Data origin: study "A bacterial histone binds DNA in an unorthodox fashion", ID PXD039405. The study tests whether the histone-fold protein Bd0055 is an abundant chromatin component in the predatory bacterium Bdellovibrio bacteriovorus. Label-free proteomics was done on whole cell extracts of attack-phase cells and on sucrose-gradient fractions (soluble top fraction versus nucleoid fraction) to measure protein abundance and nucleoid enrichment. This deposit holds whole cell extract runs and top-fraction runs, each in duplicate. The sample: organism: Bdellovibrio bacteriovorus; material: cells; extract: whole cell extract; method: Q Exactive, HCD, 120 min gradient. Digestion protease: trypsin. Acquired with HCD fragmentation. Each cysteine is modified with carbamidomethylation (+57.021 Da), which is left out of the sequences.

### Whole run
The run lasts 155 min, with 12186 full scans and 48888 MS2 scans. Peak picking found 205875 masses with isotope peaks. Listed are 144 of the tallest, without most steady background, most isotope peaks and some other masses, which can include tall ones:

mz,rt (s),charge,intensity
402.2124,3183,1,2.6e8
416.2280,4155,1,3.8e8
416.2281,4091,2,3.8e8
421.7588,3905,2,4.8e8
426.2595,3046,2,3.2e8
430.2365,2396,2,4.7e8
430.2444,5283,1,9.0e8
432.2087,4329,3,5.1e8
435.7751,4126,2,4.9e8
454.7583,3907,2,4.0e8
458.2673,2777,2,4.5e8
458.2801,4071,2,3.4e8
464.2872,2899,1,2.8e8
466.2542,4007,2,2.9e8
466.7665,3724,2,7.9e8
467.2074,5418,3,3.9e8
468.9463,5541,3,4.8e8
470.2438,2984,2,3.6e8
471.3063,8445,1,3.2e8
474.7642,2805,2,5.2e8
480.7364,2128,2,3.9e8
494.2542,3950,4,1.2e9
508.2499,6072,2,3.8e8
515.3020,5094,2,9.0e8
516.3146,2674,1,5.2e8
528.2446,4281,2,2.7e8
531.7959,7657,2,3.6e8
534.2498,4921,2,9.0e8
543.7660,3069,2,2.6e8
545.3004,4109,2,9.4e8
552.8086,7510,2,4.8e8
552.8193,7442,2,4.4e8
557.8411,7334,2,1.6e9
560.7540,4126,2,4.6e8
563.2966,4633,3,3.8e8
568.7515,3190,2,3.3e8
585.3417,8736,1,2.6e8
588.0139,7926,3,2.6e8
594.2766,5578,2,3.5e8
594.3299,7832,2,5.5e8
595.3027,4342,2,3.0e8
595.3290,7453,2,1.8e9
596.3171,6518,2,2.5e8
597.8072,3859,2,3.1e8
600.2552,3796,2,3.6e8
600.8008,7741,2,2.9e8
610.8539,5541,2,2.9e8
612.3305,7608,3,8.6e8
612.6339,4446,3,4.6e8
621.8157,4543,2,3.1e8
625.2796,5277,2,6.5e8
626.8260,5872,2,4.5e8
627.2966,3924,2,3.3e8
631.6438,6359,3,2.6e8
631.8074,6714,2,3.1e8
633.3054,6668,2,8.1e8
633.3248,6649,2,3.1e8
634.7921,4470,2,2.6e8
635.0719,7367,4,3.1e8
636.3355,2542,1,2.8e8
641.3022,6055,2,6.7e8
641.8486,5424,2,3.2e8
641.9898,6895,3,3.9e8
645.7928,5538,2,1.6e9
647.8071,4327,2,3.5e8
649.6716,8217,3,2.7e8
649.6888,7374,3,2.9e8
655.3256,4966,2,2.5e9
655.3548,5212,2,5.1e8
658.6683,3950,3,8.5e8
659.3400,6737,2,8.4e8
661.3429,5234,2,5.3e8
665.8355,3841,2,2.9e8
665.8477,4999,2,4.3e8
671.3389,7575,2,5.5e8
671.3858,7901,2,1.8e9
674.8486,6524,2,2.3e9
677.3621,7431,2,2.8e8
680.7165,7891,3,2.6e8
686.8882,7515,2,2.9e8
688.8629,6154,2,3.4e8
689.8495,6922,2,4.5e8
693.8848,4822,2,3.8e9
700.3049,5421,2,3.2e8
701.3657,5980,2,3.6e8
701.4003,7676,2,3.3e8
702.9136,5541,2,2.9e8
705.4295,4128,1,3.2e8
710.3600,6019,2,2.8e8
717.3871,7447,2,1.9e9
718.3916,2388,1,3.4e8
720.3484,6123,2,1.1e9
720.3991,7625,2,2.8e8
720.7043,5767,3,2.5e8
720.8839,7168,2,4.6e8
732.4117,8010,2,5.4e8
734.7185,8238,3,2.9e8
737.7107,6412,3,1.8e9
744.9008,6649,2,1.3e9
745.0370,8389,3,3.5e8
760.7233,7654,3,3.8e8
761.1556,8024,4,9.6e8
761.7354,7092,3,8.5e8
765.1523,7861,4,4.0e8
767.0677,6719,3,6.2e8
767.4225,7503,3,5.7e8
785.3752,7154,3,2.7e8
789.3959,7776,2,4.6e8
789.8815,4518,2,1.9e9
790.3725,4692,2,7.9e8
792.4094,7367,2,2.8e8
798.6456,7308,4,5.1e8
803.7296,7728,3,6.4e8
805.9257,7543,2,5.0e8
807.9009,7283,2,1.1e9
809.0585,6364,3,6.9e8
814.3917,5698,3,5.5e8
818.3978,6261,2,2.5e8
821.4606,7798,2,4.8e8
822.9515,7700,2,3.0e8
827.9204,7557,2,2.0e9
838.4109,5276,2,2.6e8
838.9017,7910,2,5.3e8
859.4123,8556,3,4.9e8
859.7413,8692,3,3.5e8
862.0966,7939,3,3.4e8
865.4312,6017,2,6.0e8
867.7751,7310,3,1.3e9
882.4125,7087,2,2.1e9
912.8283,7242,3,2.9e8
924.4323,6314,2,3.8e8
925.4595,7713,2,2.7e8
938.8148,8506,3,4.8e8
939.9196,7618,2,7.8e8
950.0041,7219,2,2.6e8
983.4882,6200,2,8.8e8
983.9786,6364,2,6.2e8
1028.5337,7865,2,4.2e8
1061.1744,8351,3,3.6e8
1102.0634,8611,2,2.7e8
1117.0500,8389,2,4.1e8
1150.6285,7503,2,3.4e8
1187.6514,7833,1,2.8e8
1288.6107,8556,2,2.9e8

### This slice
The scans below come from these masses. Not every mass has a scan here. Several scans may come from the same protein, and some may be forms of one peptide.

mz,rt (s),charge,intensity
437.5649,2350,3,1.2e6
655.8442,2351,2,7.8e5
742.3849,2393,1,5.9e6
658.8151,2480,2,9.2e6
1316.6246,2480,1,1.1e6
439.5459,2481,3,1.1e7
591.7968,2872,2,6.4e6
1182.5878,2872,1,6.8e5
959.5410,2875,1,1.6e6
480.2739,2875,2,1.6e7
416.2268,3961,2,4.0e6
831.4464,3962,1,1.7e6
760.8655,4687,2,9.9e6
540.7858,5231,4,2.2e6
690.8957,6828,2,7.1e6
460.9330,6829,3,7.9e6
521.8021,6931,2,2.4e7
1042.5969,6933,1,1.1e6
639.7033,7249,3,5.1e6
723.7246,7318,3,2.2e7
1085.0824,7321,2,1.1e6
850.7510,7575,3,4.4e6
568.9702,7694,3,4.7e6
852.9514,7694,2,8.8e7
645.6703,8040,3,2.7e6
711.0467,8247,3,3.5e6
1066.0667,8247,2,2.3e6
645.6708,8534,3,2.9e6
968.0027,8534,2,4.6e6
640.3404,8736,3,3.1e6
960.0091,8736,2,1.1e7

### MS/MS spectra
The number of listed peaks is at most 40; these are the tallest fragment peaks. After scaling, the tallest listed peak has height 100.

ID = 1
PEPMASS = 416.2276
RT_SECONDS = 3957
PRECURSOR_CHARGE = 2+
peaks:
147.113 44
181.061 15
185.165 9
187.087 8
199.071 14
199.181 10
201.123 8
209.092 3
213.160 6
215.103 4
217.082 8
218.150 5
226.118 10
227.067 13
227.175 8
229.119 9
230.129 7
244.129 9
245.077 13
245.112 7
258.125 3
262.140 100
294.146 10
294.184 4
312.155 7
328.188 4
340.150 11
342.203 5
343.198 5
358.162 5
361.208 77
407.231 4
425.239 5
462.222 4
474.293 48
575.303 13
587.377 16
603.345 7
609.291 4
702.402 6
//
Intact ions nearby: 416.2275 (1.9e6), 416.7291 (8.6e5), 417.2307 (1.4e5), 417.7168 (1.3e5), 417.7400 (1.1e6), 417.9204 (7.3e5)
Matched peaks: y1+ at 147.11, int(LV-CO) at 185.17, int(LL-CO) at 199.18, int(DL-CO) at 201.12, int(LV) at 213.16, int(VD) at 215.10, a2+ at 217.08, b2-H2O+ at 227.07, int(LL) at 227.18, int(DL) at 229.12, y2-H2O+ at 244.13, b2+ at 245.08, y2-NH3+ at 245.11, y2+ at 262.14, int(LVD) at 328.19, b3-H2O+ at 340.15, int(DLL) at 342.20, y3-H2O+ at 343.20, b3+ at 358.16, y3+ at 361.21, y4+ at 474.29, y5+ at 587.38, y6+ at 702.40
Proposed peptide: EDLLVDK (firm, 99%)
Protein: Transcription termination factor Rho (rho, Q6MRL2)

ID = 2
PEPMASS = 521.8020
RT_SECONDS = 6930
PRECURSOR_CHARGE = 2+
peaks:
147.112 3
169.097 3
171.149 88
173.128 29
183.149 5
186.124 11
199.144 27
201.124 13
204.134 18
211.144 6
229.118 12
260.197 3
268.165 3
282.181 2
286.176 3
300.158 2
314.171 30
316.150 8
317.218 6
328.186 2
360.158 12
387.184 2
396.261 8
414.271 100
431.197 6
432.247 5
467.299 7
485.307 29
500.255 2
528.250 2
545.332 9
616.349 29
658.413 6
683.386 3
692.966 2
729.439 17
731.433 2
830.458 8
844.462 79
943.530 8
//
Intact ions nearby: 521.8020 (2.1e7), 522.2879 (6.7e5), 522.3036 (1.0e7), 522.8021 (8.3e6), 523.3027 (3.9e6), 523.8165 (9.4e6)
Matched peaks: y1+ at 147.11, int(AP) at 169.10, a2+ at 171.15, int(PL-CO) at 183.15, y2-H2O+ at 186.12, b2+ at 199.14, int(DL-CO) at 201.12, y2+ at 204.13, int(PL) at 211.14, int(DL) at 229.12, int(PLG) at 268.17, int(APL) at 282.18, a3+ at 286.18, b3+ at 314.17, y3+ at 317.22, int(VDL) at 328.19, int(DLM) at 360.16, y4-H2O+ at 396.26, y4+ at 414.27, int(DLMA) at 431.20, y5+ at 485.31, y6+ at 616.35, y7+ at 729.44, y8+ at 844.46, y9+ at 943.53
Proposed peptide: VVDLMAPLGK (firm, 99%)
Protein: Transcription termination factor Rho (rho, Q6MRL2)

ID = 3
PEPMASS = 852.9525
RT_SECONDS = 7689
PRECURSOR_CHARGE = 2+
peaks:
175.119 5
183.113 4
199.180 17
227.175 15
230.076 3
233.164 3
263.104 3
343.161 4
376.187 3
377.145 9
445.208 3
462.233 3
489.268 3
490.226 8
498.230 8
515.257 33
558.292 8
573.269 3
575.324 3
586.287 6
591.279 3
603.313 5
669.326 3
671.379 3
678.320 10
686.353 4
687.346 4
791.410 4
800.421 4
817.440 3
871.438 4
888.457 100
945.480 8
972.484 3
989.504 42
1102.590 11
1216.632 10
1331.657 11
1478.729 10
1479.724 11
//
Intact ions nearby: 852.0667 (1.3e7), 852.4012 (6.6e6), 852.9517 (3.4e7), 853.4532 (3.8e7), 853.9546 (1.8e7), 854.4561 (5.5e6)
Matched peaks: y1+ at 175.12, a2+ at 199.18, b2+ at 227.18, int(DN) at 230.08, int(FD) at 263.10, int(DNL) at 343.16, int(LFD) at 376.19, int(FDN) at 377.15, b4+ at 489.27, int(LFDN) at 490.23, y4-NH3+ at 498.23, y4+ at 515.26, b5-NH3+ at 586.29, b5+ at 603.31, y5+ at 678.32, y6+ at 791.41, b7-NH3+ at 800.42, b7+ at 817.44, y7-NH3+ at 871.44, y7+ at 888.46, y8-NH3+ at 972.48, y8+ at 989.50, y9+ at 1102.59, y10+ at 1216.63, y11+ at 1331.66, y12+ at 1478.73, y12+ M+1 at 1479.72
Proposed peptide: ILFDNLTPLYPNER (firm, 99%)
Protein: Transcription termination factor Rho (rho, Q6MRL2)

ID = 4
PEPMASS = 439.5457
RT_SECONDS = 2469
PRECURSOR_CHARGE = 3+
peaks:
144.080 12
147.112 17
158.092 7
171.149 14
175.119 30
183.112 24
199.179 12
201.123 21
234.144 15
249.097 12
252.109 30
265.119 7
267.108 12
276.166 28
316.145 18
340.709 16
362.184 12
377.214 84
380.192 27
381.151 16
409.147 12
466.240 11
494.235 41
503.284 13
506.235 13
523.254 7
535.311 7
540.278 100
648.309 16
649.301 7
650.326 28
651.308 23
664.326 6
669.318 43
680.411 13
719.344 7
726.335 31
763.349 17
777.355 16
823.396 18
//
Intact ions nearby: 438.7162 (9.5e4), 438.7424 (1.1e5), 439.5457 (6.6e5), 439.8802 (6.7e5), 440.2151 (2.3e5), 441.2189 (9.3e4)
Matched peaks: y1-NH3+ at 158.09, y1+ at 175.12, int(EH-H2O) at 249.10, int(HN) at 252.11, int(YT) at 265.12, int(EH) at 267.11, y2+ at 276.17, b6-NH3++ at 316.15, b3-H2O+ at 362.18, y3+ at 377.21, b3+ at 380.19, int(EHN) at 381.15, a4+ at 466.24, b4+ at 494.24, y4-NH3+ at 523.25, y4+ at 540.28, b6+ at 648.31, y5-H2O+ at 651.31, y5+ at 669.32, y6+ at 726.34, b7+ at 777.36, y7+ at 823.40
Proposed peptide: LEHNPGEYTTR (firm, 99%)
Protein: Transcription termination factor Rho (rho, Q6MRL2)

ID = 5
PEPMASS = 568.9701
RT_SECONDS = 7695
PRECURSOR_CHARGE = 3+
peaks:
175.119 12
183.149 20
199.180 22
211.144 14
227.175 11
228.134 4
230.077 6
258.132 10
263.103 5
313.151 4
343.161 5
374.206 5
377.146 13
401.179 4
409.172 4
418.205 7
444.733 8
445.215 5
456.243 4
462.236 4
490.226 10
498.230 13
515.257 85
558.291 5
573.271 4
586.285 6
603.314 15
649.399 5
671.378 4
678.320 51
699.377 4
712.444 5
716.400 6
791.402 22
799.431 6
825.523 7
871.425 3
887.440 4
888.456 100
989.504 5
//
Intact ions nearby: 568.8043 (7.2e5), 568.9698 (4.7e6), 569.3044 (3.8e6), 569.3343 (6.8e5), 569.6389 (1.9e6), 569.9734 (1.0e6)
Same neutral mass as scan 3, at another charge and at about the same time. Shared peaks include that scan's b2+, b5+, y1+, y4+, y5+, y6+, y7+ and y8+.
Matched peaks: y1+ at 175.12, int(PL-CO) at 183.15, a2+ at 199.18, int(PL) at 211.14, b2+ at 227.18, int(NL) at 228.13, int(DN) at 230.08, y4++ at 258.13, int(FD) at 263.10, int(DNL) at 343.16, int(PLY) at 374.21, int(FDN) at 377.15, y3-NH3+ at 401.18, y3+ at 418.21, y7++ at 444.73, int(LFDN) at 490.23, y4-NH3+ at 498.23, y4+ at 515.26, b5-NH3+ at 586.29, b5+ at 603.31, y5+ at 678.32, b6-NH3+ at 699.38, b6+ at 716.40, y6+ at 791.40, b7-H2O+ at 799.43, y7-NH3+ at 871.43, y7+ at 888.46, y8+ at 989.50
Proposed peptide: ILFDNLTPLYPNER (firm, 99%)
Protein: Transcription termination factor Rho (rho, Q6MRL2)

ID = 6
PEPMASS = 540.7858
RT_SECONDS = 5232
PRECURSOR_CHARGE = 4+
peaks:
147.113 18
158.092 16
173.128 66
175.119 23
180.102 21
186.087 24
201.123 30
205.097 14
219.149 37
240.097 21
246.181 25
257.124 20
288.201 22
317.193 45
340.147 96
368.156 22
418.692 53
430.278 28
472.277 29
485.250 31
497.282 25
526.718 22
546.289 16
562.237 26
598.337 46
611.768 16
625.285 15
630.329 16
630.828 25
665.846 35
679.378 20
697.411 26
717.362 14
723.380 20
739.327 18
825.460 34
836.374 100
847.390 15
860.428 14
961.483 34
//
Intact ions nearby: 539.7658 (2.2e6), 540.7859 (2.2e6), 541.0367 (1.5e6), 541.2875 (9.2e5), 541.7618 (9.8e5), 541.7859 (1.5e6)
Matched peaks: y1+ at 147.11, a2+ at 173.13, b2+ at 201.12, y2+ at 246.18, int(ANA) at 257.12, y4+ at 472.28, y11++ at 630.33, y11++ M+1 at 630.83, y12++ at 665.85, b6+ at 717.36, y6+ at 723.38, y7+ at 860.43, y8+ at 961.48
Proposed peptide: TVLM(ox)QQIANAITHNHPEVK (firm, 99%)
Protein: Transcription termination factor Rho (rho, Q6MRL2)

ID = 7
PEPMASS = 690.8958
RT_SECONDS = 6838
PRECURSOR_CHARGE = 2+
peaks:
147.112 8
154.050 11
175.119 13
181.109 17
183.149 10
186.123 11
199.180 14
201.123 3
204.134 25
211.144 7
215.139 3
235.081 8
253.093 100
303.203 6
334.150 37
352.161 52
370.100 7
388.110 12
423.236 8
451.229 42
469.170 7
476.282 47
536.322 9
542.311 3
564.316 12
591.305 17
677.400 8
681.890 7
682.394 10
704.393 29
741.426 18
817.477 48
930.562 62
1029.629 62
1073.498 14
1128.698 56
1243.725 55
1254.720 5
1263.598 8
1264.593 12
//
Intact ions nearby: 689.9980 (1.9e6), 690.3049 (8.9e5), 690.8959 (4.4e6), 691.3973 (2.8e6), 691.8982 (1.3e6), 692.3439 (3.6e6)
Matched peaks: y1+ at 175.12, int(SI) at 201.12, int(IT) at 215.14, b2-H2O+ at 235.08, b2+ at 253.09, b3-H2O+ at 334.15, b3+ at 352.16, a4+ at 423.24, b4+ at 451.23, y4+ at 476.28, a5+ at 536.32, b5+ at 564.32, y5+ at 591.31, b6+ at 677.40, p-H2O++ at 681.89, p-H2O++ M+1 at 682.39, y6+ at 704.39, y7+ at 817.48, y8+ at 930.56, y9+ at 1029.63, y10+ at 1128.70, y11+ at 1243.73
Proposed peptide: HDVVILLDSITR (firm, 99%)
Protein: Transcription termination factor Rho (rho, Q6MRL2)

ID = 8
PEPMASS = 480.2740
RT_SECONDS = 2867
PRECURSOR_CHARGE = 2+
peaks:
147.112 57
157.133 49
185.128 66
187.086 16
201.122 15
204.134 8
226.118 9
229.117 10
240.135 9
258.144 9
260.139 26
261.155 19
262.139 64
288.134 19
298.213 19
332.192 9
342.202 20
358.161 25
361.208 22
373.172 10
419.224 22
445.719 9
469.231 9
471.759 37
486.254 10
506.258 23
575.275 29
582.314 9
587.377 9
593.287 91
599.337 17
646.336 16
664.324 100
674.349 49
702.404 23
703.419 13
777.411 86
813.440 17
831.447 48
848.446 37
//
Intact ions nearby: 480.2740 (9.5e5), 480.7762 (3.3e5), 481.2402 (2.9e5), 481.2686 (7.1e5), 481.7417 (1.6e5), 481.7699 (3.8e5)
Relative to scan 1, the neutral mass is about 128.09 Da heavier. Shared peaks include that scan's y1+, y2+, y3+, y5+ and y6+. Shifted by that mass: scan 1's b2+ to 373.17 (b3+ here), b3+ to 486.25 (b4+ here).
Matched peaks: y1+ at 147.11, b2-H2O+ at 240.14, b2+ at 258.14, y2+ at 262.14, int(DLL) at 342.20, int(EDL) at 358.16, y3+ at 361.21, b3+ at 373.17, b4-NH3+ at 469.23, p-NH3++ at 471.76, b4+ at 486.25, b5-NH3+ at 582.31, y5+ at 587.38, b5+ at 599.34, y6+ at 702.40, b7+ at 813.44, y7+ at 831.45
Proposed peptide: KEDLLVDK (firm, 99%)
Protein: Transcription termination factor Rho (rho, Q6MRL2)

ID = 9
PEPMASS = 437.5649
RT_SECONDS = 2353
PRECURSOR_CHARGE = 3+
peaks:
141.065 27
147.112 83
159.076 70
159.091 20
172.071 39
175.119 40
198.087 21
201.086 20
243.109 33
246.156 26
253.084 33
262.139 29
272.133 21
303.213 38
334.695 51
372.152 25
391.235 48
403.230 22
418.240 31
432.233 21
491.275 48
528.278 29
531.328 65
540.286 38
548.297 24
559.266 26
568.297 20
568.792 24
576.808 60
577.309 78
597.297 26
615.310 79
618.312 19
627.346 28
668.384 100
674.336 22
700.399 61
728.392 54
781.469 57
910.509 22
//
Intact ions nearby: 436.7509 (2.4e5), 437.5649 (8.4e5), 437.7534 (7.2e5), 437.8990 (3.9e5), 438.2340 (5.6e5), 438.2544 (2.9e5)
Matched peaks: b2-H2O+ at 141.07, y1+ at 147.11, b2+ at 159.08, int(GN) at 172.07, b3-H2O+ at 198.09, int(AE) at 201.09, int(GNA) at 243.11, int(DR) at 272.13, y2+ at 303.21, y5++ at 334.70, int(GNAE) at 372.15, y6++ at 391.24, y3+ at 418.24, y8++ at 491.28, y4+ at 531.33, y9++ at 548.30, y10-NH3++ at 568.30, y10++ at 576.81, y10++ M+1 at 577.31, y5+ at 668.38, y6+ at 781.47, y7+ at 910.51
Proposed peptide: GTGNAEIHLDRK (firm, 99%)
Protein: Transcription termination factor Rho (rho, Q6MRL2)

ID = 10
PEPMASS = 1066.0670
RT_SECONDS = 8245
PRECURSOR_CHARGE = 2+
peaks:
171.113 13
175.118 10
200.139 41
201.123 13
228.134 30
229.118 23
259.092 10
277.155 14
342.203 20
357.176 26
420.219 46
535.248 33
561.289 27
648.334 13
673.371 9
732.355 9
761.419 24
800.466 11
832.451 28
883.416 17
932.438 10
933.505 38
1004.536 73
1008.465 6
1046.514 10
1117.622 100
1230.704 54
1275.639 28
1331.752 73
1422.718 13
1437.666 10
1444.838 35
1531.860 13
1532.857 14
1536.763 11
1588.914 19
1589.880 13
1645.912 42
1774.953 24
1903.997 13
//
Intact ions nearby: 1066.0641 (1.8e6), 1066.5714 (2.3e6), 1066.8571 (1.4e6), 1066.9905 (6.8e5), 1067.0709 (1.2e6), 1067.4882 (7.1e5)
Matched peaks: y1+ at 175.12, a2+ at 200.14, int(SL) at 201.12, b2+ at 228.13, int(ID) at 229.12, int(EE) at 259.09, int(LID) at 342.20, b3+ at 357.18, y4+ at 420.22, y5+ at 535.25, y6+ at 648.33, y7+ at 761.42, y8+ at 832.45, b9-H2O+ at 883.42, y9+ at 933.51, y10+ at 1004.54, y11+ at 1117.62, y12+ at 1230.70, y13+ at 1331.75, y14+ at 1444.84, y15+ at 1531.86, y15+ M+1 at 1532.86, y17+ at 1645.91, y18+ at 1774.95, y19+ at 1904.00
Proposed peptide: NIEEGGSLTIIATALIDTGSR (firm, 99%)
Protein: Transcription termination factor Rho (rho, Q6MRL2)

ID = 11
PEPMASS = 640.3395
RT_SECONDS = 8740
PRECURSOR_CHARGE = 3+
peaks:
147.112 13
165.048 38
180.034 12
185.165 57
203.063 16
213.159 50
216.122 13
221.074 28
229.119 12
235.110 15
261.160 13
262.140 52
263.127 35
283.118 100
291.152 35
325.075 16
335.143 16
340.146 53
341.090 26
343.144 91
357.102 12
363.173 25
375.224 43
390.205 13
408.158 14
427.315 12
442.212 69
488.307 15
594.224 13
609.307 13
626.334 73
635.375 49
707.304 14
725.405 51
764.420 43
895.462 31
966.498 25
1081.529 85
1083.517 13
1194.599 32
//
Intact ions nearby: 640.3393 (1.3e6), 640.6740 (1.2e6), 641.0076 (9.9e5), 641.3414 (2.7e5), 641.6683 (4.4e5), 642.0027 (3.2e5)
Matched peaks: y1+ at 147.11, a2+ at 185.17, b2+ at 213.16, int(ID) at 229.12, int(FL) at 261.16, y2+ at 262.14, int(PMN) at 343.14, y3+ at 375.22, int(EFL) at 390.21, int(MEF) at 408.16, int(PMNV) at 442.21, y4+ at 488.31, b6-NH3+ at 609.31, b6+ at 626.33, y5+ at 635.38, b7+ at 725.41, y6+ at 764.42, y7+ at 895.46, y8+ at 966.50, y9+ at 1081.53, y10+ at 1194.60
Proposed peptide: VLAPMNVIDAMEFLIDK (firm, 99%)
Protein: Transcription termination factor Rho (rho, Q6MRL2)

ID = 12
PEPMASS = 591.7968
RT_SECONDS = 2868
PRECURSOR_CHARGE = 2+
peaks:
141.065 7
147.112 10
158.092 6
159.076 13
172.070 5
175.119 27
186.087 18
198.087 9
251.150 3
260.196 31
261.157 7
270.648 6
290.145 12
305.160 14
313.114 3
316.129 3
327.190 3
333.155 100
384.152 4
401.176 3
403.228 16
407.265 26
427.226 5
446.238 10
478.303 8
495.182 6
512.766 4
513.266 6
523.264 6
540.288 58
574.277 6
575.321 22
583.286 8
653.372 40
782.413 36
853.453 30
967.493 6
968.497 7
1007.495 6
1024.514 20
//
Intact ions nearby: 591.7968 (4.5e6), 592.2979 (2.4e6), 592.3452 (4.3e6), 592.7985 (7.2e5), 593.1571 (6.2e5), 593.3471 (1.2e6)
Compared with scan 9, this peptide measures about 128.09 Da lighter. The peaks in common include that scan's b2+. Shifted by that mass: scan 9's y2+ to 175.12 (y1+ here), y3+ to 290.15 (y2+ here), y4+ to 403.23 (y3+ here), y5+ to 540.29 (y4+ here), y6+ to 653.37 (y5+ here).
Matched peaks: b2-H2O+ at 141.07, y1-NH3+ at 158.09, b2+ at 159.08, int(GN) at 172.07, y1+ at 175.12, int(NA) at 186.09, b3-H2O+ at 198.09, int(IH) at 251.15, y2+ at 290.15, b4-NH3+ at 313.11, y5++ at 327.19, b5-NH3+ at 384.15, b5+ at 401.18, y3+ at 403.23, y7++ at 427.23, y9++ at 512.77, y4-NH3+ at 523.26, y4+ at 540.29, p-NH3++ at 583.29, y5+ at 653.37, y6+ at 782.41, y7+ at 853.45, y8+ at 967.49, y8+ M+1 at 968.50, y9-NH3+ at 1007.50, y9+ at 1024.51
Proposed peptide: GTGNAEIHLDR (firm, 99%)
Protein: Transcription termination factor Rho (rho, Q6MRL2)

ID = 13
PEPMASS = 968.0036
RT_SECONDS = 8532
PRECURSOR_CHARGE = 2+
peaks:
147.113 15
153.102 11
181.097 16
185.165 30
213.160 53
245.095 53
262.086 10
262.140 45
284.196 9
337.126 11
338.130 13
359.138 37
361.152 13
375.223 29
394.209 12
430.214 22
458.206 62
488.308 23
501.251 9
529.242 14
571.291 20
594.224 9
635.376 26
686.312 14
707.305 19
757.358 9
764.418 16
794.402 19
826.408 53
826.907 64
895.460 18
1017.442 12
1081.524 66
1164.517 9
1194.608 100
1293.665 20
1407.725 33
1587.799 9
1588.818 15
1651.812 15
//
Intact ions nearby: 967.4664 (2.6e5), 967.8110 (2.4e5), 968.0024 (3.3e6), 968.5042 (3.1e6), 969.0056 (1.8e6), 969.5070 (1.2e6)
Compared with scan 11, this peptide measures about 16.00 Da heavier. Recurring here: that scan's y2+, y3+, y4+, y5+, y6+, y7+, y9+ and y10+.
Matched peaks: y1+ at 147.11, a2+ at 185.17, b2+ at 213.16, int(PM(ox)) at 245.10, int(M(ox)N) at 262.09, y2+ at 262.14, b3+ at 284.20, int(PM(ox)N) at 359.14, int(M(ox)NV) at 361.15, y3+ at 375.22, int(PM(ox)NV) at 458.21, y4+ at 488.31, int(PM(ox)NVI) at 571.29, y5+ at 635.38, y6+ at 764.42, y14++ at 826.41, y14++ M+1 at 826.91, y7+ at 895.46, y9+ at 1081.52, y10+ at 1194.61, y11+ at 1293.67, y12+ at 1407.73, y14-CH4SO+ at 1587.80, y14+ at 1651.81
Proposed peptide: VLAPM(ox)NVIDAMEFLIDK (firm, 99%)
Protein: Transcription termination factor Rho (rho, Q6MRL2)

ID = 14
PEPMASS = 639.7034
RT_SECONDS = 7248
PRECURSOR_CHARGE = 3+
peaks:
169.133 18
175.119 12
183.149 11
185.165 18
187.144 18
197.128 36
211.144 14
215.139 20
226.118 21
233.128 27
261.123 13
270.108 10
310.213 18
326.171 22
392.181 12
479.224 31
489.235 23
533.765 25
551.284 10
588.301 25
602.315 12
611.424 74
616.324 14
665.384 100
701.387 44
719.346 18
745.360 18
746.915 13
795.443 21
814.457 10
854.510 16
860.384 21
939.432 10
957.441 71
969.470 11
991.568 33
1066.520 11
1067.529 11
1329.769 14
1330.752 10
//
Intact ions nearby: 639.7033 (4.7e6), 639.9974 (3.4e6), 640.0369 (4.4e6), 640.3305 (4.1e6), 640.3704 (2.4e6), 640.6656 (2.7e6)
Matched peaks: y1+ at 175.12, a2+ at 187.14, b2-H2O+ at 197.13, b2+ at 215.14, int(PQ) at 226.12, int(PY-CO) at 233.13, int(PY) at 261.12, b3-H2O+ at 310.21, int(DPL) at 326.17, y5+ at 611.42, y11++ at 665.38, int(PQLHQD) at 719.35, y12++ at 746.92, y13++ at 795.44, y7+ at 854.51, y8+ at 991.57, y11+ at 1329.77
Proposed peptide: LTLPYPQLHQDPLIIR (firm, 99%)
Protein: 2-amino-4-hydroxy-6-hydroxymethyldihydropteridine diphosphokinase (Bd0048, Q6MRM7)
Probably mixed in: IPVEYVLFPDEGHGFAK, charge 3, m/z 640.00; its peaks: b2+ at 211.14, b5+ at 602.32, y6+ at 616.32, b6+ at 701.39, y7+ at 745.36, y8+ at 860.38, y9+ at 957.44

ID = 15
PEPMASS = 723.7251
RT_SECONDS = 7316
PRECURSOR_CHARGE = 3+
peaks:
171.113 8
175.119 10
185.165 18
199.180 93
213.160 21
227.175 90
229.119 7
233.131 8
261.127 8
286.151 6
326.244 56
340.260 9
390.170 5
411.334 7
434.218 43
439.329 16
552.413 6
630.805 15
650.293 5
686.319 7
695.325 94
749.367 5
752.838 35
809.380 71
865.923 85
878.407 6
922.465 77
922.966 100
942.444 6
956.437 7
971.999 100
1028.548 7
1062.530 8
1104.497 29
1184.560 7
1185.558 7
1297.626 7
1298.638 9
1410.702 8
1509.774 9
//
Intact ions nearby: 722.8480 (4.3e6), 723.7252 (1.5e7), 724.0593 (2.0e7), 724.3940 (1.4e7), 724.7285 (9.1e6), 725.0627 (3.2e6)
Matched peaks: y1+ at 175.12, int(IV-CO) at 185.17, a2+ at 199.18, int(IV) at 213.16, b2+ at 227.18, int(ID) at 229.12, y2-NH3+ at 286.15, b3+ at 326.24, int(LLI) at 340.26, a4+ at 411.33, y3+ at 434.22, b4+ at 439.33, b5+ at 552.41, y10++ at 630.81, y5+ at 650.29, y11-H2O++ at 686.32, y11++ at 695.33, y6+ at 749.37, y12++ at 752.84, y13++ at 809.38, y14++ at 865.92, y7+ at 878.41, y15++ at 922.47, y15++ M+1 at 922.97, y16++ at 972.00, y17++ at 1028.55, y9+ at 1104.50
Proposed peptide: LIVLLIDERPEEVTDMQR (firm, 99%)
Protein: Transcription termination factor Rho (rho, Q6MRL2)

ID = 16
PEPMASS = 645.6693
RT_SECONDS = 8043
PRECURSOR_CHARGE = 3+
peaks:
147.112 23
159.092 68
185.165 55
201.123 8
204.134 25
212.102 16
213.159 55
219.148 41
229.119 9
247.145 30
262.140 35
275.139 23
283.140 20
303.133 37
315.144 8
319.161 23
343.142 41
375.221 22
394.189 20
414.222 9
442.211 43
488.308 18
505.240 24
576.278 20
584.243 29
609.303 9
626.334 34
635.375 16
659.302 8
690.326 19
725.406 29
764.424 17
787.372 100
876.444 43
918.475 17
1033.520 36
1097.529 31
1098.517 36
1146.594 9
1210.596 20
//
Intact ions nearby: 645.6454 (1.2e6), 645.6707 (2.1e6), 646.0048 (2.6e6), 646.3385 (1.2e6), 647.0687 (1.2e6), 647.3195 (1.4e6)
The same neutral mass as scan 13, in a different charge state, but 8 min earlier. A modification may sit on another residue here, which would move the fragments between the two sites. The peaks in common include that scan's b2+, y1+, y2+, y3+, y4+, y5+ and y6+.
Matched peaks: y1+ at 147.11, a2+ at 185.17, b2+ at 213.16, y2+ at 262.14, int(PMN) at 343.14, y3+ at 375.22, int(PMNV) at 442.21, y4+ at 488.31, b6-NH3+ at 609.30, b6+ at 626.33, y5+ at 635.38, b7+ at 725.41, y6+ at 764.42, y16++ at 918.48, y9-CH4SO+ at 1033.52, y9+ at 1097.53, y10+ at 1210.60
Proposed peptide: VLAPMNVIDAM(ox)EFLIDK (firm, 99%)
Protein: Transcription termination factor Rho (rho, Q6MRL2)

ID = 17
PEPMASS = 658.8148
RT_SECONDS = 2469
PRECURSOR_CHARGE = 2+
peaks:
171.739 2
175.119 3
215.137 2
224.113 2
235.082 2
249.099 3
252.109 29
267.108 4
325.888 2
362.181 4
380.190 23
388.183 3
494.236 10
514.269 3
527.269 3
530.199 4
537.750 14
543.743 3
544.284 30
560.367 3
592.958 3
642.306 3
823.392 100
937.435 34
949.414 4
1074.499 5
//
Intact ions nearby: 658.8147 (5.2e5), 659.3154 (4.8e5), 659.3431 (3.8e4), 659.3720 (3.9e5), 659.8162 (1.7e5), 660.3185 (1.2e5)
Same neutral mass as scan 4, at another charge and at about the same time. Shared peaks include that scan's b3+, b4+, y1+ and y7+.
Matched peaks: y1+ at 175.12, a2+ at 215.14, int(HN-CO) at 224.11, int(EH-H2O) at 249.10, int(HN) at 252.11, int(EH) at 267.11, b3-H2O+ at 362.18, b3+ at 380.19, b4+ at 494.24, y9++ at 537.75, y7+ at 823.39, y8+ at 937.44, y9+ at 1074.50
Proposed peptide: LEHNPGEYTTR (good, 90%)
Protein: Transcription termination factor Rho (rho, Q6MRL2)

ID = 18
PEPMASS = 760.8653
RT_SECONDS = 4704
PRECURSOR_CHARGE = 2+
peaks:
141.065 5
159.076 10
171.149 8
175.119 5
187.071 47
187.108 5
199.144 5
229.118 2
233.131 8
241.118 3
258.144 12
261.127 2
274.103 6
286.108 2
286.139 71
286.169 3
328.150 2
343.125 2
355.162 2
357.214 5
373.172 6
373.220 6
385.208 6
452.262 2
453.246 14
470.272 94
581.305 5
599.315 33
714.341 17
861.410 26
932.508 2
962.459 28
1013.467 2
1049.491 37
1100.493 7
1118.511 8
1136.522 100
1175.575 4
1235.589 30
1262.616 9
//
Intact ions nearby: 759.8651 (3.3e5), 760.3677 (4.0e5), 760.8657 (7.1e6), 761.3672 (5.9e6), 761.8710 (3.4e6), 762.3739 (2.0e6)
Matched peaks: a2+ at 159.08, int(VV-CO) at 171.15, y1+ at 175.12, b2+ at 187.07, int(VS) at 187.11, int(VV) at 199.14, int(EV) at 229.12, a3+ at 258.14, b3+ at 286.14, a4+ at 357.21, y3+ at 373.22, b4+ at 385.21, y4-H2O+ at 452.26, y4-NH3+ at 453.25, y4+ at 470.27, y5-H2O+ at 581.31, y5+ at 599.32, y6+ at 714.34, y7+ at 861.41, y8+ at 962.46, y9+ at 1049.49, y10-H2O+ at 1118.51, y10+ at 1136.52, y11+ at 1235.59
Proposed peptide: GEVVSSTFDEPPTR (firm, 99%)
Protein: Transcription termination factor Rho (rho, Q6MRL2)

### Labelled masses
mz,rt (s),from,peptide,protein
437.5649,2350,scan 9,GTGNAEIHLDRK,rho
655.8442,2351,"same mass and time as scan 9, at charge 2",GTGNAEIHLDRK,rho
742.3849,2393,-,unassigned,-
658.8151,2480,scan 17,LEHNPGEYTTR,rho
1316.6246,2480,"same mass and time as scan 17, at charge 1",LEHNPGEYTTR,rho
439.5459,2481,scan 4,LEHNPGEYTTR,rho
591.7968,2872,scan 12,GTGNAEIHLDR,rho
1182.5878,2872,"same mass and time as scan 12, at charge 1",GTGNAEIHLDR,rho
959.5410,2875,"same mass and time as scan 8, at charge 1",KEDLLVDK,rho
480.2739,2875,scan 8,KEDLLVDK,rho
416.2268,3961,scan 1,EDLLVDK,rho
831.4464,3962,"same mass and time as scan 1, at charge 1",EDLLVDK,rho
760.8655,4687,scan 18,GEVVSSTFDEPPTR,rho
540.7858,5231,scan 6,TVLM(ox)QQIANAITHNHPEVK,rho
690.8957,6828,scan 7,HDVVILLDSITR,rho
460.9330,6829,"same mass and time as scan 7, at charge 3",HDVVILLDSITR,rho
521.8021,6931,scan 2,VVDLMAPLGK,rho
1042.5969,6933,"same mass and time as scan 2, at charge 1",VVDLMAPLGK,rho
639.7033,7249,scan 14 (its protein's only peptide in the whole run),LTLPYPQLHQDPLIIR,2-amino-4-hydroxy-6-hydroxymethyldihydropteridine diphosphokinase (Q6MRM7) (rests on one peptide)
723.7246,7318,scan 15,LIVLLIDERPEEVTDMQR,rho
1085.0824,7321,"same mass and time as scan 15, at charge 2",LIVLLIDERPEEVTDMQR,rho
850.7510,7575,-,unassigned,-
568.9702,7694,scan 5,ILFDNLTPLYPNER,rho
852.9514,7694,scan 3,ILFDNLTPLYPNER,rho
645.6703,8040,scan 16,VLAPMNVIDAM(ox)EFLIDK,rho
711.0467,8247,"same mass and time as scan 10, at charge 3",NIEEGGSLTIIATALIDTGSR,rho
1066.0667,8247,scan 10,NIEEGGSLTIIATALIDTGSR,rho
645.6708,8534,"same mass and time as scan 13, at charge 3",VLAPM(ox)NVIDAMEFLIDK,rho
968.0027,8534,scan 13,VLAPM(ox)NVIDAMEFLIDK,rho
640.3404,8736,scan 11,VLAPMNVIDAMEFLIDK,rho
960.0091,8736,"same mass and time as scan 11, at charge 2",VLAPMNVIDAMEFLIDK,rho

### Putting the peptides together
- Scans 1, 2, 3, 4, 5, 6, 7, 8, 9, 10, 11, 12, 13, 15, 16, 17 and 18: 13 peptides of Transcription termination factor Rho (rho, Q6MRL2). These scans cover residues 295-308, 311-331, 346-382, 386-399, 419-430, 467-487, 498-509, 528-535 and 547-563 of its 581 residues.